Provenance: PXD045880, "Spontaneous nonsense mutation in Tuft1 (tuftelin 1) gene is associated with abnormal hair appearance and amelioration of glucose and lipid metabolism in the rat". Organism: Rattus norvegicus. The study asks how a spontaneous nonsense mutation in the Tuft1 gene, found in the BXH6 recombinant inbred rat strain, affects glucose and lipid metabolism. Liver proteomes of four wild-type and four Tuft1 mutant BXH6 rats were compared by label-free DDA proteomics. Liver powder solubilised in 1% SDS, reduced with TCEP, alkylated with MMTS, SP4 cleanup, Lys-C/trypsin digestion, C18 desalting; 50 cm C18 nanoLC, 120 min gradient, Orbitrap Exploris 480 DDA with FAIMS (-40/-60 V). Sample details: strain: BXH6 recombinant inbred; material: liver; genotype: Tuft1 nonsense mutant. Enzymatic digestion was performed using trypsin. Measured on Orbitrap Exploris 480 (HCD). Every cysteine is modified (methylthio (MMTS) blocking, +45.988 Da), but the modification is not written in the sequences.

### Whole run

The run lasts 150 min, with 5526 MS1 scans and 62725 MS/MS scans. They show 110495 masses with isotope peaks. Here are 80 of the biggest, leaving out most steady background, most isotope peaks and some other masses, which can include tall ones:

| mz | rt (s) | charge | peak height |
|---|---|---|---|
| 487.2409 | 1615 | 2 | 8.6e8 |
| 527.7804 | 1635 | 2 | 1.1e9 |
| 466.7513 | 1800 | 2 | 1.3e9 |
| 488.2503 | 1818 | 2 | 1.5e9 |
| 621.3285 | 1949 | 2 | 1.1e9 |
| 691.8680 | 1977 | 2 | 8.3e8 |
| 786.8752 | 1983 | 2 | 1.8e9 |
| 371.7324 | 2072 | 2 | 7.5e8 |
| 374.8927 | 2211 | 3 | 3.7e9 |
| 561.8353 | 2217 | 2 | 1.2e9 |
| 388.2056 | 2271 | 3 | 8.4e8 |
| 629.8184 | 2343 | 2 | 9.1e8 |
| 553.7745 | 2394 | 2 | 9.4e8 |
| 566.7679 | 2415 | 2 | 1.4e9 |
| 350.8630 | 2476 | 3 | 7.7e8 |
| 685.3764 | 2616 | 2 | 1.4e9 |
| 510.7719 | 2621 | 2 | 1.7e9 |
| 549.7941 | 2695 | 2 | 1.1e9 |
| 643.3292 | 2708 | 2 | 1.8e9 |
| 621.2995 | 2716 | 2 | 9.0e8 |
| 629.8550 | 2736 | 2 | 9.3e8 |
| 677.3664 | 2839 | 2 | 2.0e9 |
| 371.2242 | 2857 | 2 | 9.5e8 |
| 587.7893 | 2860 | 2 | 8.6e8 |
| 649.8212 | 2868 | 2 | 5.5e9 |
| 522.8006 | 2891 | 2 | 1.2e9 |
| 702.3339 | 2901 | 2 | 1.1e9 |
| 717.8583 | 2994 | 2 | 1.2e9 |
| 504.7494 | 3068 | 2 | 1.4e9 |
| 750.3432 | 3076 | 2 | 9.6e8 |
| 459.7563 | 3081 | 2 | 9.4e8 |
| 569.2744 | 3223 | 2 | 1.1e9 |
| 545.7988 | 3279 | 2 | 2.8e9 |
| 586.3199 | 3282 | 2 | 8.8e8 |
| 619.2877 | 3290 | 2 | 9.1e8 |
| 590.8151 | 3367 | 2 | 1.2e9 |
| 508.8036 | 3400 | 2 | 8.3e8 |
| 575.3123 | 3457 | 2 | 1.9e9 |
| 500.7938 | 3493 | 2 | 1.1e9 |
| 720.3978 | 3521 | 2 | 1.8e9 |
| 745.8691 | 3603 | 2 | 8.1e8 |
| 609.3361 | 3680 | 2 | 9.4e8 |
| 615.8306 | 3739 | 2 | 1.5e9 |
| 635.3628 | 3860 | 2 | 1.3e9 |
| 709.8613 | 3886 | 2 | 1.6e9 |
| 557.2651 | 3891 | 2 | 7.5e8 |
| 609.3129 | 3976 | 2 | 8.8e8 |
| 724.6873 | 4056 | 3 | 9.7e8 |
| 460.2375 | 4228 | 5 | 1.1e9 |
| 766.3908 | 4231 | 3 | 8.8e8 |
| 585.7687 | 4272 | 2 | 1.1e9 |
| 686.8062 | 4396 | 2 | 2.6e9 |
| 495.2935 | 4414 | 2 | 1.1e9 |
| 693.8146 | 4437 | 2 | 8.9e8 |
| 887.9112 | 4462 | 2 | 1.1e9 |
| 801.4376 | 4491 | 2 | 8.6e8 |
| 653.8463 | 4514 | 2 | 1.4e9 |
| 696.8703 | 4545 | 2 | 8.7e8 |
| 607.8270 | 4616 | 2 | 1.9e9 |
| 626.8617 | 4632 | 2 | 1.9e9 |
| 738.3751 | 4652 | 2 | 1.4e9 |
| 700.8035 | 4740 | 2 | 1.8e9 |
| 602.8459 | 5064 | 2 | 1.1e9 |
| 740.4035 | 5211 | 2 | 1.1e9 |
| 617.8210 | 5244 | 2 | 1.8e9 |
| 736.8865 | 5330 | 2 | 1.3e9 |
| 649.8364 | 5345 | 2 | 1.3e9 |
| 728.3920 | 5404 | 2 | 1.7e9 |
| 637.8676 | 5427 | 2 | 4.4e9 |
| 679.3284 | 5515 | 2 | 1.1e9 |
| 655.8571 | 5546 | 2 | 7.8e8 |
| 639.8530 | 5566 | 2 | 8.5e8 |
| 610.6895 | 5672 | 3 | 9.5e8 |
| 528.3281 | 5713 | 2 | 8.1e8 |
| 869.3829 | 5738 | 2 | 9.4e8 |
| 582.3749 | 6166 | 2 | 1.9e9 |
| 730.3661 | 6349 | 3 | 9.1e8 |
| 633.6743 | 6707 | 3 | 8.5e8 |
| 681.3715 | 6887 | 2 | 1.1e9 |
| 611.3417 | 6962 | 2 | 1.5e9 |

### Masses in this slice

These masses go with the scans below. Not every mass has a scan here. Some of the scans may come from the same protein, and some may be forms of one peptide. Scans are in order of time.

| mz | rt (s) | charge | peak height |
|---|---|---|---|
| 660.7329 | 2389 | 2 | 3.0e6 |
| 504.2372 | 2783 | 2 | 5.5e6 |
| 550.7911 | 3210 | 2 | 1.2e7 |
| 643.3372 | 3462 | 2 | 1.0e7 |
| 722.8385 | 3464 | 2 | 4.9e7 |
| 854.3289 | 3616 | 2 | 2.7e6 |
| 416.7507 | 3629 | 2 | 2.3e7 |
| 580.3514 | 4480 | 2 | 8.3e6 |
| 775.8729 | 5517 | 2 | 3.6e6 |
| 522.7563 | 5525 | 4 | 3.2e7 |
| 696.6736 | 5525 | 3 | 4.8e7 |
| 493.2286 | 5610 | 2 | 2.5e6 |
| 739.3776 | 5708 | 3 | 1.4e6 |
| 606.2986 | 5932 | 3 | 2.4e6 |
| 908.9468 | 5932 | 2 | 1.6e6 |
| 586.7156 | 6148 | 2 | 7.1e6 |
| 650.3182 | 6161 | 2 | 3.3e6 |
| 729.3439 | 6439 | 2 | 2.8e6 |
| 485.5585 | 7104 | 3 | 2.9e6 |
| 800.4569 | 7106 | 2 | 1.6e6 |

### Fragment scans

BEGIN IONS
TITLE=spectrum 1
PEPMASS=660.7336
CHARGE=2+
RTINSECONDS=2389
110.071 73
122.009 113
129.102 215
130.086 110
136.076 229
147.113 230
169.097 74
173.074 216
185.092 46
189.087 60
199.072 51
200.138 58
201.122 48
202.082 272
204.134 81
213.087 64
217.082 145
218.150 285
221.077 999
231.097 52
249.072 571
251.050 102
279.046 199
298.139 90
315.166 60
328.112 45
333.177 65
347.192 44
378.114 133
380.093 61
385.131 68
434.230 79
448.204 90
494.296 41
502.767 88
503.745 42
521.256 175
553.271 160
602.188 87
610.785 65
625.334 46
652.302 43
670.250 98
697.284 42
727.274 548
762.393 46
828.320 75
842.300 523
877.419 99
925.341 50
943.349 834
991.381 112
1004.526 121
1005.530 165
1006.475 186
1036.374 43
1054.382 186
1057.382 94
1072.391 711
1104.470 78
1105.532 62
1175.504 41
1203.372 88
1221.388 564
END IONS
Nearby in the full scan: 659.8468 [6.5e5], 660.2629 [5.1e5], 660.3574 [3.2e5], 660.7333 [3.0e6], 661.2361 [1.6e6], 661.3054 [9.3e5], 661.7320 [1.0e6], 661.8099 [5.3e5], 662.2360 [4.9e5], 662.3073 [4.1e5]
Fragment ions: 221.077 -> a2 | 943.349 -> y9 | 1072.391 -> y10 | 249.072 -> b2 | 1221.388 -> y11 | 727.274 -> y7 | 842.300 -> y8 | 218.150 -> y2 | 147.113 -> y1 | 129.102 -> y1-H2O | 279.046 -> internal CE | 1054.382 -> y10-H2O | 521.256 -> y5 | 217.082 -> internal TD | 378.114 -> b3 | 130.086 -> y1-NH3 | 251.050 -> internal CE-CO | 670.250 -> y6 | 1203.372 -> y11-H2O | 602.188 -> y11-H2O 2+ | 213.087 -> internal ET-H2O | 380.093 -> internal CET | 189.087 -> internal TD-CO | 200.138 -> y2-H2O | 231.097 -> internal ET | 199.072 -> internal TD-H2O | 925.341 -> y9-H2O | 201.122 -> y2-NH3 | 347.192 -> y3
Proposed sequence: VCETDGCSSEAK
Assignment confidence: secure
Next best: nothing close
From: Methionine aminopeptidase (Metap1, D3ZE72)

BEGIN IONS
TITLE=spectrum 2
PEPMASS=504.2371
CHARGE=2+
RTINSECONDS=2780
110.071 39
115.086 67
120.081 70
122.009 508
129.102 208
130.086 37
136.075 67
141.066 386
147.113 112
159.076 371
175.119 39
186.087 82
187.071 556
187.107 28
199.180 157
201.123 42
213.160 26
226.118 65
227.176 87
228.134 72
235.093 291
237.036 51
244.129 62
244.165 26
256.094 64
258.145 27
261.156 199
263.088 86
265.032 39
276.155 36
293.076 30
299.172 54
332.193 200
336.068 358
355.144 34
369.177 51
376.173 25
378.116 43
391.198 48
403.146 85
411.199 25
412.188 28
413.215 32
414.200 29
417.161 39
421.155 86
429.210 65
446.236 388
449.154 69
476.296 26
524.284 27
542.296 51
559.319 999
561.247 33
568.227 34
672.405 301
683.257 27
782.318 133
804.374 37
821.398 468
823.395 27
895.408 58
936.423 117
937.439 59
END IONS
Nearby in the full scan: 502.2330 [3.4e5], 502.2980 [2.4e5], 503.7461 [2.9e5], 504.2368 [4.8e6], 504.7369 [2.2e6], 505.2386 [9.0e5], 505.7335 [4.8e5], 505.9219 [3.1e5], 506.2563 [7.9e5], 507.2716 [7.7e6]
Fragment ions: 559.319 -> y5 | 187.071 -> b2 | 821.398 -> y7 | 446.236 -> y4 | 159.076 -> a2 | 336.068 -> b3 | 672.405 -> y6 | 235.093 -> internal CI-CO | 129.102 -> y1-H2O | 332.193 -> y3 | 261.156 -> y2 | 199.180 -> internal II-CO | 936.423 -> y8 | 147.113 -> y1 | 227.176 -> internal II | 421.155 -> a4 | 263.088 -> internal CI | 186.087 -> internal NA | 228.134 -> internal IN | 449.154 -> b4 | 429.210 -> y4-NH3 | 244.129 -> y2-NH3 | 299.172 -> internal INA | 542.296 -> y5-NH3 | 237.036 -> internal DC-CO | 378.116 -> internal DCI | 265.032 -> internal DC | 804.374 -> y7-NH3 | 130.086 -> y1-NH3 | 413.215 -> internal INAN | 376.173 -> internal CII | 411.199 -> y7 2+
Proposed sequence: ADCIINANK
Assignment confidence: secure
Next best: nothing close
From: Afamin (Afm, P36953)

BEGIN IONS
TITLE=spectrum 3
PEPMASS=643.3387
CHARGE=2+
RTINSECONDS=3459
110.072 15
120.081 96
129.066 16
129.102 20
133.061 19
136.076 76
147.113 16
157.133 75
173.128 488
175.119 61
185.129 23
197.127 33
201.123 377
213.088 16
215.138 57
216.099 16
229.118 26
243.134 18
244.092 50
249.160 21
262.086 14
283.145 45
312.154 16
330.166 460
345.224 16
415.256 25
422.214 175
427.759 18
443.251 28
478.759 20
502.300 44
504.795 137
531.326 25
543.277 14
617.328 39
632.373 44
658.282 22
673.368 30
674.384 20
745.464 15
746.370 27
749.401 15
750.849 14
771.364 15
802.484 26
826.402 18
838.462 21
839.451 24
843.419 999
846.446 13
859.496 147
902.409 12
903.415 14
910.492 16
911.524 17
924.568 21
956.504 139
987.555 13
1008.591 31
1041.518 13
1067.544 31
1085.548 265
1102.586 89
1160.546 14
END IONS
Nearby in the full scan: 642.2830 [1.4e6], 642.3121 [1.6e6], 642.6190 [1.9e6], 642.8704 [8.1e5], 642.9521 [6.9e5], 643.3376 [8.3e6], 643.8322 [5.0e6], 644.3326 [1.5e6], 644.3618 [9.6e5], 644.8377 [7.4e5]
Fragment ions: 843.419 -> y7 | 173.128 -> a2 | 330.166 -> b3 | 201.123 -> b2 | 1085.548 -> y9 | 422.214 -> y7 2+ | 956.504 -> y8 | 175.119 -> y1 | 215.138 -> internal EI-CO | 502.300 -> y4 | 617.328 -> y5 | 1067.544 -> y9-H2O | 443.251 -> b4 | 746.370 -> y6 | 229.118 -> internal VE | 415.256 -> a4 | 478.759 -> y8 2+ | 243.134 -> internal EI | 312.154 -> b3-H2O | 543.277 -> y9 2+
Proposed sequence: TVEIPEDEVVR
Assignment confidence: secure
Next best: nothing close
From: Protein LYRIC (Mtdh, Q9Z1W6)

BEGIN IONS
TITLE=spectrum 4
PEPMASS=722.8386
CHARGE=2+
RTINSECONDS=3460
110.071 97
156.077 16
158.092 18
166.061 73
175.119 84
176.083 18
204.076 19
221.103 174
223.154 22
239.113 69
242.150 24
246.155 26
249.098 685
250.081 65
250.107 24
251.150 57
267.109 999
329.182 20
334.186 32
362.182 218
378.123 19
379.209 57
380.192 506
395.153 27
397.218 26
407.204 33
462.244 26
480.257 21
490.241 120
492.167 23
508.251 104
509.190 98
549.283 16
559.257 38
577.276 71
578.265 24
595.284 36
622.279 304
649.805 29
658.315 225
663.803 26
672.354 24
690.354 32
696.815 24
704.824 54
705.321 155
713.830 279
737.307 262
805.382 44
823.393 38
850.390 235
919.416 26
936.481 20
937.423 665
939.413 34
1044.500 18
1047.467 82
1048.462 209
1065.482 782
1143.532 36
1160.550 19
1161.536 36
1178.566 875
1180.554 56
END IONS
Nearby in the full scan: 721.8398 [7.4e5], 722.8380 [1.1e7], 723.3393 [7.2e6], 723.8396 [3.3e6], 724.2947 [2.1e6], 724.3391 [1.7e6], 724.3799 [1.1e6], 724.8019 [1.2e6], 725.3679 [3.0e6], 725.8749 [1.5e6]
Fragment ions: 267.109 -> b2 | 1178.566 -> y10 | 1065.482 -> y9 | 249.098 -> b2-H2O | 937.423 -> y8 | 380.192 -> b3 | 622.279 -> y5 | 713.830 -> precursor-H2O 2+ | 737.307 -> y6 | 850.390 -> y7 | 658.315 -> y11 2+ | 362.182 -> b3-H2O | 1048.462 -> y9-NH3 | 490.241 -> b4-H2O | 508.251 -> b4 | 509.190 -> y4 | 110.071 -> immonium H | 175.119 -> y1 | 1047.467 -> y9-H2O | 577.276 -> b5-H2O | 239.113 -> a2 | 379.209 -> internal HLQ | 251.150 -> internal HL | 805.382 -> b7-H2O | 823.393 -> b7 | 1161.536 -> y10-NH3 | 595.284 -> b5 | 690.354 -> b6-H2O | 649.805 -> y11-NH3 2+ | 395.153 -> y3 | 919.416 -> y8-H2O | 246.155 -> y2 | 242.150 -> internal LQ | 492.167 -> y4-NH3 | 223.154 -> internal HL-CO | 480.257 -> a4 | 936.481 -> b8 | 329.182 -> internal LQS | 378.123 -> y3-NH3 | 1160.550 -> y10-H2O | 158.092 -> y1-NH3
Proposed sequence: EHLQSLDINCAR
Assignment confidence: secure
Next best: nothing close
From: Cytochrome P450 2E1 (Cyp2e1, P05182)

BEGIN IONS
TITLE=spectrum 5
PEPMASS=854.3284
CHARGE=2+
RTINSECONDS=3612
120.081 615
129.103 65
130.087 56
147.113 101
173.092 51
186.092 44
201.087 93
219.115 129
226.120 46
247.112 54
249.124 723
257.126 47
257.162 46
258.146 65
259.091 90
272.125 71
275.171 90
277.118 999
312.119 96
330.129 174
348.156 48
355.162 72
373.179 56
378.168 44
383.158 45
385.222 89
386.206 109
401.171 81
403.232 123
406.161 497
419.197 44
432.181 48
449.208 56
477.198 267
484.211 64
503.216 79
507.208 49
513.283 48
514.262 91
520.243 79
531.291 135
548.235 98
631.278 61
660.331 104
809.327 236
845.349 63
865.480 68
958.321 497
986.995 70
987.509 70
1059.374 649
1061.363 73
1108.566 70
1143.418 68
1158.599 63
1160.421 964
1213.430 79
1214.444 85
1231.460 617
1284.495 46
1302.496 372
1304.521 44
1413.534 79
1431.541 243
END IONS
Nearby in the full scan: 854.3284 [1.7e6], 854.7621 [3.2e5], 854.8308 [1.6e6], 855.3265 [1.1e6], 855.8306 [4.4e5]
Fragment ions: 277.118 -> b2 | 1160.421 -> y9 | 249.124 -> a2 | 1059.374 -> y8 | 1231.460 -> y10 | 120.081 -> immonium F | 406.161 -> b3 | 958.321 -> y7 | 1302.496 -> y11 | 477.198 -> b4 | 1431.541 -> y12 | 809.327 -> y6 | 330.129 -> internal EEA | 531.291 -> y4 | 403.232 -> y3 | 386.206 -> y3-NH3 | 660.331 -> y5 | 147.113 -> y1 | 548.235 -> b5 | 312.119 -> internal EEA-H2O | 201.087 -> internal EA | 514.262 -> y4-NH3 | 259.091 -> internal EE | 275.171 -> y2 | 385.222 -> y3-H2O | 1413.534 -> y12-H2O | 520.243 -> a5 | 272.125 -> internal EAA | 258.146 -> y2-NH3 | 129.103 -> y1-H2O | 631.278 -> b6-H2O | 130.087 -> y1-NH3 | 173.092 -> internal AT | 257.126 -> internal QQ | 1284.495 -> y11-H2O | 257.162 -> y2-H2O | 378.168 -> a3
Proposed sequence: FEEAATTCCEQQQK
Assignment confidence: secure
Next best: nothing close
From: Afamin (Afm, P36953)

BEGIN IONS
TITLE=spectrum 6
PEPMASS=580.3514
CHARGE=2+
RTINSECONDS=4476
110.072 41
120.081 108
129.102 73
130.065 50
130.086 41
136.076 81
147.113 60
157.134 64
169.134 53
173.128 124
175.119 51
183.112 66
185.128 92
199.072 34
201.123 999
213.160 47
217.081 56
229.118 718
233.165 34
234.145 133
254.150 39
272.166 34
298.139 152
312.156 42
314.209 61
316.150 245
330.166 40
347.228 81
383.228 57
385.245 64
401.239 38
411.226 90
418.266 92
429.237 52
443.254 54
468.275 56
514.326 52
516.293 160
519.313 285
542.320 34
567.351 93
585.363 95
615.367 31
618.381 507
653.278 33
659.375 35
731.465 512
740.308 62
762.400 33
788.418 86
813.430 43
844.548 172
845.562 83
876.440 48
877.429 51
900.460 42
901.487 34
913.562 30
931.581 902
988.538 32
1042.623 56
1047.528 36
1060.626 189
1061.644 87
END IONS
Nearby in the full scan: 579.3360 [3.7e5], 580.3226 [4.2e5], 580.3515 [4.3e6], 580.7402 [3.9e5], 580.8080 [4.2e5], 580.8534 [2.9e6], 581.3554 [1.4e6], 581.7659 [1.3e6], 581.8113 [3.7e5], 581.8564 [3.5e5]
Fragment ions: 201.123 -> a2 | 931.581 -> y9 | 229.118 -> b2 | 731.465 -> y7 | 618.381 -> y6 | 519.313 -> y5 | 316.150 -> b3 | 1060.626 -> y10 | 844.548 -> y8 | 298.139 -> b3-H2O | 234.145 -> y2 | 185.128 -> internal AI | 418.266 -> y4 | 411.226 -> b4-H2O | 347.228 -> y3 | 129.102 -> y1-H2O | 157.134 -> internal AI-CO | 385.245 -> internal LVTA | 314.209 -> internal SLL | 147.113 -> y1 | 1042.623 -> y10-H2O | 217.081 -> internal ES | 429.237 -> b4 | 514.326 -> a5 | 213.160 -> internal LV | 312.156 -> internal ESL-H2O | 130.086 -> y1-NH3 | 330.166 -> internal ESL | 401.239 -> y4-NH3 | 199.072 -> internal ES-H2O | 542.320 -> b5
Proposed sequence: VESLLVTAISK
Assignment confidence: secure
Next best: nothing close
From: RNA helicase (Dhx15, D3ZD97)

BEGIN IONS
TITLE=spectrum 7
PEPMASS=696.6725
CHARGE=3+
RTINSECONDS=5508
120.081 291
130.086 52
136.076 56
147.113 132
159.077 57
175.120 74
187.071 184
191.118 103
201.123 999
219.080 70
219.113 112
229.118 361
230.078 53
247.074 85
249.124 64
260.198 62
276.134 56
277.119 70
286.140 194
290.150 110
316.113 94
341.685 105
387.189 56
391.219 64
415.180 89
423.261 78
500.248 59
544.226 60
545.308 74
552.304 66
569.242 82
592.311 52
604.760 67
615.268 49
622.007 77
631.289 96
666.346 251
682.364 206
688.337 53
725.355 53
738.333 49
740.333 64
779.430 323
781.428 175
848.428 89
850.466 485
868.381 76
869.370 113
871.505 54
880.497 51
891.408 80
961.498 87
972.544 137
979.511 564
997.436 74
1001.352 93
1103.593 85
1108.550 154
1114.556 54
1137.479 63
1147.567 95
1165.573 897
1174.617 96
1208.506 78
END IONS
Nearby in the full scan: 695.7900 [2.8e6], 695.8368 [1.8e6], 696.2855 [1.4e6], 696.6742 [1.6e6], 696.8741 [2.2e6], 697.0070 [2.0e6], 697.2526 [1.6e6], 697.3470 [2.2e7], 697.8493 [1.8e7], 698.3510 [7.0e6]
Fragment ions: 682.364 -> y5 | 781.428 -> y6 | 341.685 -> y5 2+ | 631.289 -> b5 | 569.242 -> b9 2+ | 891.408 -> b7 | 1208.506 -> b10 | 545.308 -> y4 | 175.120 -> y1 | 604.760 -> b10 2+ | 391.219 -> y6 2+ | 1137.479 -> b9 | 500.248 -> b4 | 136.076 -> immonium Y | 880.497 -> y7
Proposed sequence: DRLDMPYMDAVVHEIQR
Assignment confidence: probable
Next best: nothing close
From: Cytochrome P450 2E1 (Cyp2e1, P05182)
Likely co-fragmented peptide: DLGEEALNEYLK (2+), giving 147.113 -> y1 | 229.118 -> b2 | 260.198 -> y2 | 286.140 -> b3 | 423.261 -> y3 | 544.226 -> b5 | 552.304 -> y4 | 615.268 -> b6 | 666.346 -> y5 | 779.430 -> y6 | 850.466 -> y7 | 979.511 -> y8 | 1108.550 -> y9 | 1165.573 -> y10

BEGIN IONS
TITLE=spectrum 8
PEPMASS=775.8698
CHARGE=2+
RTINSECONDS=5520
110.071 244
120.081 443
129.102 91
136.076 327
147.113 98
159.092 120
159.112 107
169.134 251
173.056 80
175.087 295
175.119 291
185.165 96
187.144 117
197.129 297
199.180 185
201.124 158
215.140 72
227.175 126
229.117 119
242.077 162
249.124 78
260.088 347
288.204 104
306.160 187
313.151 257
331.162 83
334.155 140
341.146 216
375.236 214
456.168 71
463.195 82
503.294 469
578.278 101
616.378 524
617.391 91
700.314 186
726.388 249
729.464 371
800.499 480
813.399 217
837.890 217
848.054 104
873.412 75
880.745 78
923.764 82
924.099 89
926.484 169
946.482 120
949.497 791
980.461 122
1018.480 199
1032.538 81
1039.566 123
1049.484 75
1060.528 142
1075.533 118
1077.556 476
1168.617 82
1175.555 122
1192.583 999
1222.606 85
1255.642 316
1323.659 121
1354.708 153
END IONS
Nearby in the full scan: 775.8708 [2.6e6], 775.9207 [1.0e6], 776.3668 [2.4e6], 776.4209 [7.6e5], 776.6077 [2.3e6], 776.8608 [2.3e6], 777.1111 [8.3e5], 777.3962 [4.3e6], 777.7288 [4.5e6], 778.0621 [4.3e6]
Fragment ions: 1192.583 -> y10 | 949.497 -> y8 | 616.378 -> y5 | 800.499 -> y7 | 1077.556 -> y9 | 503.294 -> y4 | 729.464 -> y6 | 260.088 -> b3 | 175.119 -> y1 | 341.146 -> b4-H2O | 375.236 -> y3 | 199.180 -> internal LI-CO | 242.077 -> b3-H2O | 201.124 -> internal SI | 1060.528 -> y9-NH3 | 227.175 -> internal LI | 1175.555 -> y10-NH3 | 288.204 -> y2 | 173.056 -> b2 | 456.168 -> b5-H2O
Proposed sequence: GDSVDQCALIQSIR
Assignment confidence: secure
Next best: nothing close
From: Collagen alpha-3(VI) chain (Col6a3, A0A8I6AHL9)

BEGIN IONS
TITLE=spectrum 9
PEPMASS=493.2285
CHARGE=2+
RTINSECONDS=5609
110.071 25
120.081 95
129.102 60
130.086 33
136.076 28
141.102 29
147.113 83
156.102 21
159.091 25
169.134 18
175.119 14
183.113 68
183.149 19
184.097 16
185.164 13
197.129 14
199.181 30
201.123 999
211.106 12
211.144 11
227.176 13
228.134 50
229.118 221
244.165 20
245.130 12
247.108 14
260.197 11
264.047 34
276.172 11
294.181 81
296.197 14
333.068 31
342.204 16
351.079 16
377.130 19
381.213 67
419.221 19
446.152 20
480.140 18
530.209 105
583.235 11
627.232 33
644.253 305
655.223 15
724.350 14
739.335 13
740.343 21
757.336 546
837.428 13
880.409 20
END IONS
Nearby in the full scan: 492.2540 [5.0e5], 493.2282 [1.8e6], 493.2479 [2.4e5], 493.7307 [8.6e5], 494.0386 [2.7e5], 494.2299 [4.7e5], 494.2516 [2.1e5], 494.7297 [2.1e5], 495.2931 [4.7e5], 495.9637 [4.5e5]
Fragment ions: 201.123 -> a2 | 757.336 -> y6 | 644.253 -> y5 | 229.118 -> b2 | 530.209 -> y4 | 120.081 -> immonium F | 147.113 -> y1 | 294.181 -> y2 | 381.213 -> y3 | 129.102 -> y1-H2O | 228.134 -> internal LN | 264.047 -> internal NC | 627.232 -> y5-NH3 | 130.086 -> y1-NH3 | 333.068 -> internal NCS-H2O | 199.181 -> internal LL-CO | 377.130 -> internal LNC | 351.079 -> internal NCS | 342.204 -> b3 | 227.176 -> internal LL | 211.106 -> b2-H2O | 276.172 -> y2-H2O
Proposed sequence: DLLNCSFK
Assignment confidence: secure
Next best: nothing close
From: Nicotinamide phosphoribosyltransferase (Nampt, Q80Z29)

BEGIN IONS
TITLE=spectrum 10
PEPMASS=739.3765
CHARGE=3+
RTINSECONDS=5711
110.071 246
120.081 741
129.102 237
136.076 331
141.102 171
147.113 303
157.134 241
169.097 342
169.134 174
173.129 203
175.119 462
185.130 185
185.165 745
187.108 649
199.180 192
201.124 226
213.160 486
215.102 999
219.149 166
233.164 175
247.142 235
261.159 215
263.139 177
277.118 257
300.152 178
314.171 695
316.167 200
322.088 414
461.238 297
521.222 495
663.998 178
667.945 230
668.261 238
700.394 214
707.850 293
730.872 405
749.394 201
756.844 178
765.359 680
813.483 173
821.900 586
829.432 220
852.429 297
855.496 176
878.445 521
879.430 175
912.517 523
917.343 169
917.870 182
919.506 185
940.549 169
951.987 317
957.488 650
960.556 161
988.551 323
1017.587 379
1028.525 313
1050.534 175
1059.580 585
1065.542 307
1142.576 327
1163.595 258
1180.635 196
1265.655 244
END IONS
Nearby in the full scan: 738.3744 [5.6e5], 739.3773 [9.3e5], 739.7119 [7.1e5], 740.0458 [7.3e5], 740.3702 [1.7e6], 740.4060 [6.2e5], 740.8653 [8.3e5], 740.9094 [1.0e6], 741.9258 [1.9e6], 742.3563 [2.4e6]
Fragment ions: 215.102 -> b2 | 120.081 -> immonium F | 314.171 -> b3 | 765.359 -> y14 2+ | 957.488 -> y8 | 187.108 -> a2 | 821.900 -> y15 2+ | 878.445 -> y16 2+ | 175.119 -> y1 | 1142.576 -> y10 | 951.987 -> y17 2+ | 1028.525 -> y9 | 461.238 -> b4 | 707.850 -> y13 2+ | 277.118 -> internal EF | 110.071 -> immonium H | 247.142 -> internal VF | 829.432 -> y6 | 261.159 -> internal FL | 700.394 -> y5 | 756.844 -> y14-NH3 2+ | 233.164 -> internal FL-CO | 219.149 -> internal VF-CO
Proposed sequence: DVVFLIDGSQNAGAEFQHIR
Assignment confidence: secure
Next best: nothing close
From: Collagen alpha-3(VI) chain (Col6a3, A0A8I6AHL9)

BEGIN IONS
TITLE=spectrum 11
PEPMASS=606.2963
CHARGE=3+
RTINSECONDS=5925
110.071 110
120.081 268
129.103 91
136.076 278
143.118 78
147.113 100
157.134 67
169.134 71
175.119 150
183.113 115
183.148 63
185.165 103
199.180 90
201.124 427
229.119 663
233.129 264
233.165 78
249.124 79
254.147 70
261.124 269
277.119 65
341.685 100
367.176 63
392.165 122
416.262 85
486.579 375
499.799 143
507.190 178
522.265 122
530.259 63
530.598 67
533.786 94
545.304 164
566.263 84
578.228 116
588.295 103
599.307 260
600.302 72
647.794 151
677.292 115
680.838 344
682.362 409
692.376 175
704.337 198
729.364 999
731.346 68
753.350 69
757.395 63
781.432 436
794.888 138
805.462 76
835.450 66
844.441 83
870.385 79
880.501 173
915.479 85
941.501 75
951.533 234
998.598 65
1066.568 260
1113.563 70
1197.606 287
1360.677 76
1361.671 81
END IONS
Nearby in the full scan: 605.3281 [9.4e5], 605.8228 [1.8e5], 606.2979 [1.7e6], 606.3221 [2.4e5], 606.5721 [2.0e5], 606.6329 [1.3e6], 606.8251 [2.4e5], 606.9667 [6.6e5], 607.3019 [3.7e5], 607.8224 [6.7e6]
Against scan 7, this peptide measures about 271.13 Da lighter. Shared peaks include scan 7's y1, y4, y5, y5 2+, y6 and y7. Moved by the same mass: scan 7's b4 to 229.119 (b2 here).
Fragment ions: 729.364 -> y12 2+ | 229.119 -> b2 | 781.432 -> y6 | 201.124 -> a2 | 682.362 -> y5 | 486.579 -> y12 3+ | 680.838 -> y11 2+ | 1197.606 -> y10 | 136.076 -> immonium Y | 261.124 -> internal PY | 233.129 -> internal PY-CO | 1066.568 -> y9 | 599.307 -> y10 2+ | 951.533 -> y8 | 507.190 -> internal DMPY | 880.501 -> y7 | 545.304 -> y4 | 175.119 -> y1 | 794.888 -> y13 2+ | 392.165 -> internal MPY | 578.228 -> internal PYMDA | 677.292 -> internal PYMDAV | 110.071 -> immonium H | 341.685 -> y5 2+ | 533.786 -> y9 2+ | 416.262 -> y3 | 1361.671 -> y11 isotope | 1360.677 -> y11 | 530.598 -> y13 3+ isotope | 530.259 -> y13 3+
Proposed sequence: LDMPYMDAVVHEIQR
Assignment confidence: secure
Next best: nothing close
From: Cytochrome P450 2E1 (Cyp2e1, P05182)

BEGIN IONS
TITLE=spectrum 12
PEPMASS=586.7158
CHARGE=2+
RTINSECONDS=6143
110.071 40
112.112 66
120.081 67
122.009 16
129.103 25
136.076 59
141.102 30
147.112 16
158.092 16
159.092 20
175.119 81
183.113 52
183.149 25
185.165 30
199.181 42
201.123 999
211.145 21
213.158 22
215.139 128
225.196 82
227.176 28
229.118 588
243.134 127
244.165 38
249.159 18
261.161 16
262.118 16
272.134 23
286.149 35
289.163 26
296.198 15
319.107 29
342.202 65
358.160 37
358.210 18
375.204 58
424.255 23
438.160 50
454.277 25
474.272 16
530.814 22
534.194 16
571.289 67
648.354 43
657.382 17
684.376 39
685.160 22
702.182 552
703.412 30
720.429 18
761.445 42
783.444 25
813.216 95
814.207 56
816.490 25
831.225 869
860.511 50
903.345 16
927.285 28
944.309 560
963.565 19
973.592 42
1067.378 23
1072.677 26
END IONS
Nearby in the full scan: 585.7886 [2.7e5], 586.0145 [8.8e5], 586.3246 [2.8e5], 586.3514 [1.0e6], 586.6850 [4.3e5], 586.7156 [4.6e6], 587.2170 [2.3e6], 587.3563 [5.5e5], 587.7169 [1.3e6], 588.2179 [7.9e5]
Fragment ions: 201.123 -> a2 | 831.225 -> y6 | 229.118 -> b2 | 944.309 -> y7 | 702.182 -> y5 | 215.139 -> internal LE-CO | 243.134 -> internal LE | 813.216 -> y6-H2O | 175.119 -> y1 | 342.202 -> b3 | 438.160 -> y3 | 199.181 -> internal LL-CO | 358.160 -> internal LED | 927.285 -> y7-NH3 | 227.176 -> internal LL | 289.163 -> y2 | 272.134 -> y2-NH3 | 685.160 -> y5-NH3 | 158.092 -> y1-NH3
Proposed sequence: DLLEDCCNR
Assignment confidence: secure
Next best: nothing close
From: Afamin (Afm, P36953)

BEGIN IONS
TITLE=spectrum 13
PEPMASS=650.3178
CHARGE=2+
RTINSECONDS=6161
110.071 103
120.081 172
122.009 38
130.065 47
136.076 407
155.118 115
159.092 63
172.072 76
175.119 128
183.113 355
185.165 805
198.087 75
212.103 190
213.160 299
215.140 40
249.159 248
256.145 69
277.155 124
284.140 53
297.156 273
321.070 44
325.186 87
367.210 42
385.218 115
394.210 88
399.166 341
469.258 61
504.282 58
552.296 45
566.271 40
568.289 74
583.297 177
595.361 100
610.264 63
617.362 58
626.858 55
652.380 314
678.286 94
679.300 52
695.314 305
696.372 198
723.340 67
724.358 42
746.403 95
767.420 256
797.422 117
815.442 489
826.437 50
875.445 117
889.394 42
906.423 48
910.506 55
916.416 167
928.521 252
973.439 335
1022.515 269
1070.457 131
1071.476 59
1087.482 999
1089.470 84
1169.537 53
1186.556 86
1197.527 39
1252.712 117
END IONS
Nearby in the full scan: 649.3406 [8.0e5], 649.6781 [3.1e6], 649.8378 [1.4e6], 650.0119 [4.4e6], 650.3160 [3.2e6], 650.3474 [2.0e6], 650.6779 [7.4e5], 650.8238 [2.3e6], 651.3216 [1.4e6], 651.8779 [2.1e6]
Fragment ions: 1087.482 -> y9 | 185.165 -> a2 | 973.439 -> y8 | 213.160 -> b2 | 767.420 -> y6 | 583.297 -> y4 | 120.081 -> immonium F | 916.416 -> y7 | 1070.457 -> y9-NH3 | 175.119 -> y1 | 1186.556 -> y10 | 469.258 -> y3 | 321.070 -> internal NGC | 566.271 -> y4-NH3
Proposed sequence: LVNGCALNFFR
Assignment confidence: secure
Next best: nothing close
From: NADH dehydrogenase [ubiquinone] 1 alpha subcomplex subunit 8 (Ndufa8, F7EXQ7)

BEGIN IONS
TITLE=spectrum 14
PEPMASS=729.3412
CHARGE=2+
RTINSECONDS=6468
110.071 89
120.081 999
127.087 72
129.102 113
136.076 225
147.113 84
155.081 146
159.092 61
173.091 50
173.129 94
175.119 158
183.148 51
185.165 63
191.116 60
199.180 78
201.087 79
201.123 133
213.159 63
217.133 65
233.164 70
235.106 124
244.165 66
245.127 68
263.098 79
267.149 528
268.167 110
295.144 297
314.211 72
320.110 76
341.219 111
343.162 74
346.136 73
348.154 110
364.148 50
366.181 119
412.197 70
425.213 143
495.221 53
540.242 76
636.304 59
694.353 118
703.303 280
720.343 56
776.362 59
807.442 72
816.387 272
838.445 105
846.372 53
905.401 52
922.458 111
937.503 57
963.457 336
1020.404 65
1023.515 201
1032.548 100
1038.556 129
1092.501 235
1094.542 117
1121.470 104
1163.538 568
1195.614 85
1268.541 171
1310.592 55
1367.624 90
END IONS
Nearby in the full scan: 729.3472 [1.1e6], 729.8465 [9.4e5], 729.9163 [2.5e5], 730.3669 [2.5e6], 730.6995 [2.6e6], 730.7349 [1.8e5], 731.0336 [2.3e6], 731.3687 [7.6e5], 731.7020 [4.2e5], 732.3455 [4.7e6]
Fragment ions: 120.081 -> immonium F | 1163.538 -> y9 | 267.149 -> a2 | 963.457 -> y7 | 295.144 -> b2 | 703.303 -> y5 | 816.387 -> y6 | 1092.501 -> y8 | 136.076 -> immonium Y | 175.119 -> y1 | 425.213 -> y3 | 366.181 -> b3 | 348.154 -> internal FAE | 201.087 -> internal AE | 540.242 -> y4 | 245.127 -> y2-NH3 | 720.343 -> precursor-H2O 2+ | 1310.592 -> y10 | 495.221 -> b4 | 173.091 -> internal AE-CO
Proposed sequence: FFAEFLYDYSR
Assignment confidence: secure
Next best: nothing close
From: Afamin (Afm, P36953)

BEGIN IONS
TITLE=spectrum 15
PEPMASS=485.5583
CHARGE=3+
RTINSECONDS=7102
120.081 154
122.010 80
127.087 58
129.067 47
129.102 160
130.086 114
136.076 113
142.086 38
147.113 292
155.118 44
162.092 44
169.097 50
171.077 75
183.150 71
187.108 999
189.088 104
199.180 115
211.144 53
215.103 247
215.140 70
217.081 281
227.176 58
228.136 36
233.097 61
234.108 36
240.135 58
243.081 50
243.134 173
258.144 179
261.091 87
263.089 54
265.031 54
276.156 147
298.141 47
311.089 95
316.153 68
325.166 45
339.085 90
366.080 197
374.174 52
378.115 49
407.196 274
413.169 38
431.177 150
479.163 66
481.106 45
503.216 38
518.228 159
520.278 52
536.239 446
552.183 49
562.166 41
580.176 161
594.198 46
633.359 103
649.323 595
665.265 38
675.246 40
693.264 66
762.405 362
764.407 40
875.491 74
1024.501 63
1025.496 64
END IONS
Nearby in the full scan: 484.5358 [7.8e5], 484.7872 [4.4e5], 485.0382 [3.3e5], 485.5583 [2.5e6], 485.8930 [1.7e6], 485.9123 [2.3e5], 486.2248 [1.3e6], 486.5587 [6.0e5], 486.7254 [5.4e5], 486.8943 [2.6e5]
Fragment ions: 187.108 -> a2 | 649.323 -> y5 | 536.239 -> y4 | 762.405 -> y6 | 147.113 -> y1 | 217.081 -> internal TD | 407.196 -> y3 | 215.103 -> b2 | 366.080 -> internal TDC | 258.144 -> y2-H2O | 243.134 -> internal IE | 580.176 -> b5 | 129.102 -> y1-H2O | 518.228 -> y4-H2O | 431.177 -> b4 | 276.156 -> y2 | 199.180 -> internal LL-CO | 130.086 -> y1-NH3 | 189.088 -> internal TD-CO | 261.091 -> internal EM | 875.491 -> y7 | 215.140 -> internal IE-CO | 316.153 -> b3 | 693.264 -> b6 | 479.163 -> internal TDCL | 233.097 -> internal EM-CO | 227.176 -> internal LL | 263.089 -> internal CL | 265.031 -> internal DC | 374.174 -> internal IEM | 243.081 -> internal EM-H2O | 378.115 -> internal DCL | 552.183 -> a5 | 298.141 -> b3-H2O | 325.166 -> y5 2+ | 562.166 -> b5-H2O | 675.246 -> b6-H2O | 413.169 -> b4-H2O | 503.216 -> internal IEME | 665.265 -> a6
Proposed sequence: DVTDCLLIEMEK
Assignment confidence: secure
Next best: nothing close
From: Cytochrome P450 2E1 (Cyp2e1, P05182)

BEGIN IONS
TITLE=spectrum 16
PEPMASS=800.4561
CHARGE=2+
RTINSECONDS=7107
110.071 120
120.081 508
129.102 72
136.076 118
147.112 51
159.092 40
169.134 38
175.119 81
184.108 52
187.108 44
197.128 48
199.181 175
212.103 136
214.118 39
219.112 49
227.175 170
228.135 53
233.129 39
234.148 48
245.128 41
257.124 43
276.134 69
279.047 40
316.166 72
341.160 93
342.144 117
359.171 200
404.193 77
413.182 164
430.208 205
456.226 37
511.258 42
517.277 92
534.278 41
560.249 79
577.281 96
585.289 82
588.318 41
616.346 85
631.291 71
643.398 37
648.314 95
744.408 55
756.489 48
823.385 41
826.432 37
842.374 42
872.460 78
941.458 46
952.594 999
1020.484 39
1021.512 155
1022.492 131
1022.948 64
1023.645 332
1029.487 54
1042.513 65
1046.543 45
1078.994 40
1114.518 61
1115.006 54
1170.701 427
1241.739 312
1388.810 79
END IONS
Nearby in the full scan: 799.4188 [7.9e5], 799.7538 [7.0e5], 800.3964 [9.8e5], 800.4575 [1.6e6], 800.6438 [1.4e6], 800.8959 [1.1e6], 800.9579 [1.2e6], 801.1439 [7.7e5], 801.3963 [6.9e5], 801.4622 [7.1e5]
Fragment ions: 952.594 -> y9 | 120.081 -> immonium F | 1170.701 -> y11 | 1241.739 -> y12 | 430.208 -> b4 | 359.171 -> b3 | 199.181 -> internal LL-CO | 227.175 -> internal LL | 413.182 -> b4-NH3 | 212.103 -> b2 | 342.144 -> b3-NH3 | 577.281 -> b5 | 648.314 -> b6 | 341.160 -> b3-H2O | 175.119 -> y1 | 560.249 -> b5-NH3 | 1388.810 -> y13 | 316.166 -> internal PFA | 631.291 -> b6-NH3 | 228.135 -> internal LN | 184.108 -> a2 | 219.112 -> internal FA | 197.128 -> internal PV | 245.128 -> internal PF | 214.118 -> internal NV | 169.134 -> internal PV-CO | 826.432 -> b8-H2O
Proposed sequence: NPFAFAPVLLNVAAR
Assignment confidence: secure
Next best: nothing close
From: Afamin (Afm, P36953)

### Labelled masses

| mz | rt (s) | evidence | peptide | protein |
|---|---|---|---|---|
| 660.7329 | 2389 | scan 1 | VCETDGCSSEAK | Metap1 |
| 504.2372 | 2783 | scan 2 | ADCIINANK | Afm |
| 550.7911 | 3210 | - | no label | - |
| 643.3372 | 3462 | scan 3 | TVEIPEDEVVR | Mtdh |
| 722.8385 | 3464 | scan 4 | EHLQSLDINCAR | Cyp2e1 |
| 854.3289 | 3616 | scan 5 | FEEAATTCCEQQQK | Afm |
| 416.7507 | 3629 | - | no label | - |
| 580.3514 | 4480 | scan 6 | VESLLVTAISK | Dhx15 |
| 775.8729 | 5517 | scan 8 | GDSVDQCALIQSIR | Col6a3 |
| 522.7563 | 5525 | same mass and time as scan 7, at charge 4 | DRLDMPYMDAVVHEIQR | Cyp2e1 |
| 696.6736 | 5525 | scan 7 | DRLDMPYMDAVVHEIQR | Cyp2e1 |
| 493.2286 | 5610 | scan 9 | DLLNCSFK | Nampt |
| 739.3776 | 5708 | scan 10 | DVVFLIDGSQNAGAEFQHIR | Col6a3 |
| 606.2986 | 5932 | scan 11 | LDMPYMDAVVHEIQR | Cyp2e1 |
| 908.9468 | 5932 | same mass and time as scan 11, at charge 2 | LDMPYMDAVVHEIQR | Cyp2e1 |
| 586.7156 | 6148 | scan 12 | DLLEDCCNR | Afm |
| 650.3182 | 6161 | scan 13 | LVNGCALNFFR | Ndufa8 |
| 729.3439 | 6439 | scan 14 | FFAEFLYDYSR | Afm |
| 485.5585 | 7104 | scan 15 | DVTDCLLIEMEK | Cyp2e1 |
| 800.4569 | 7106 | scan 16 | NPFAFAPVLLNVAAR | Afm |

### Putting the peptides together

- Scans 2, 5, 12, 14 and 16: 5 peptides of Afamin (Afm, P36953). These scans cover residues 170-198, 311-319, 350-360 and 379-387 of its 608 residues.
- Scans 4, 7, 11 and 15: 4 peptides of Cytochrome P450 2E1 (Cyp2e1, P05182). These scans cover residues 252-275 and 343-359 of its 493 residues.
- Scans 8 and 10: 2 peptides of Collagen alpha-3(VI) chain (Col6a3, A0A8I6AHL9). These scans cover residues 1231-1250 and 2368-2381 of its 3316 residues.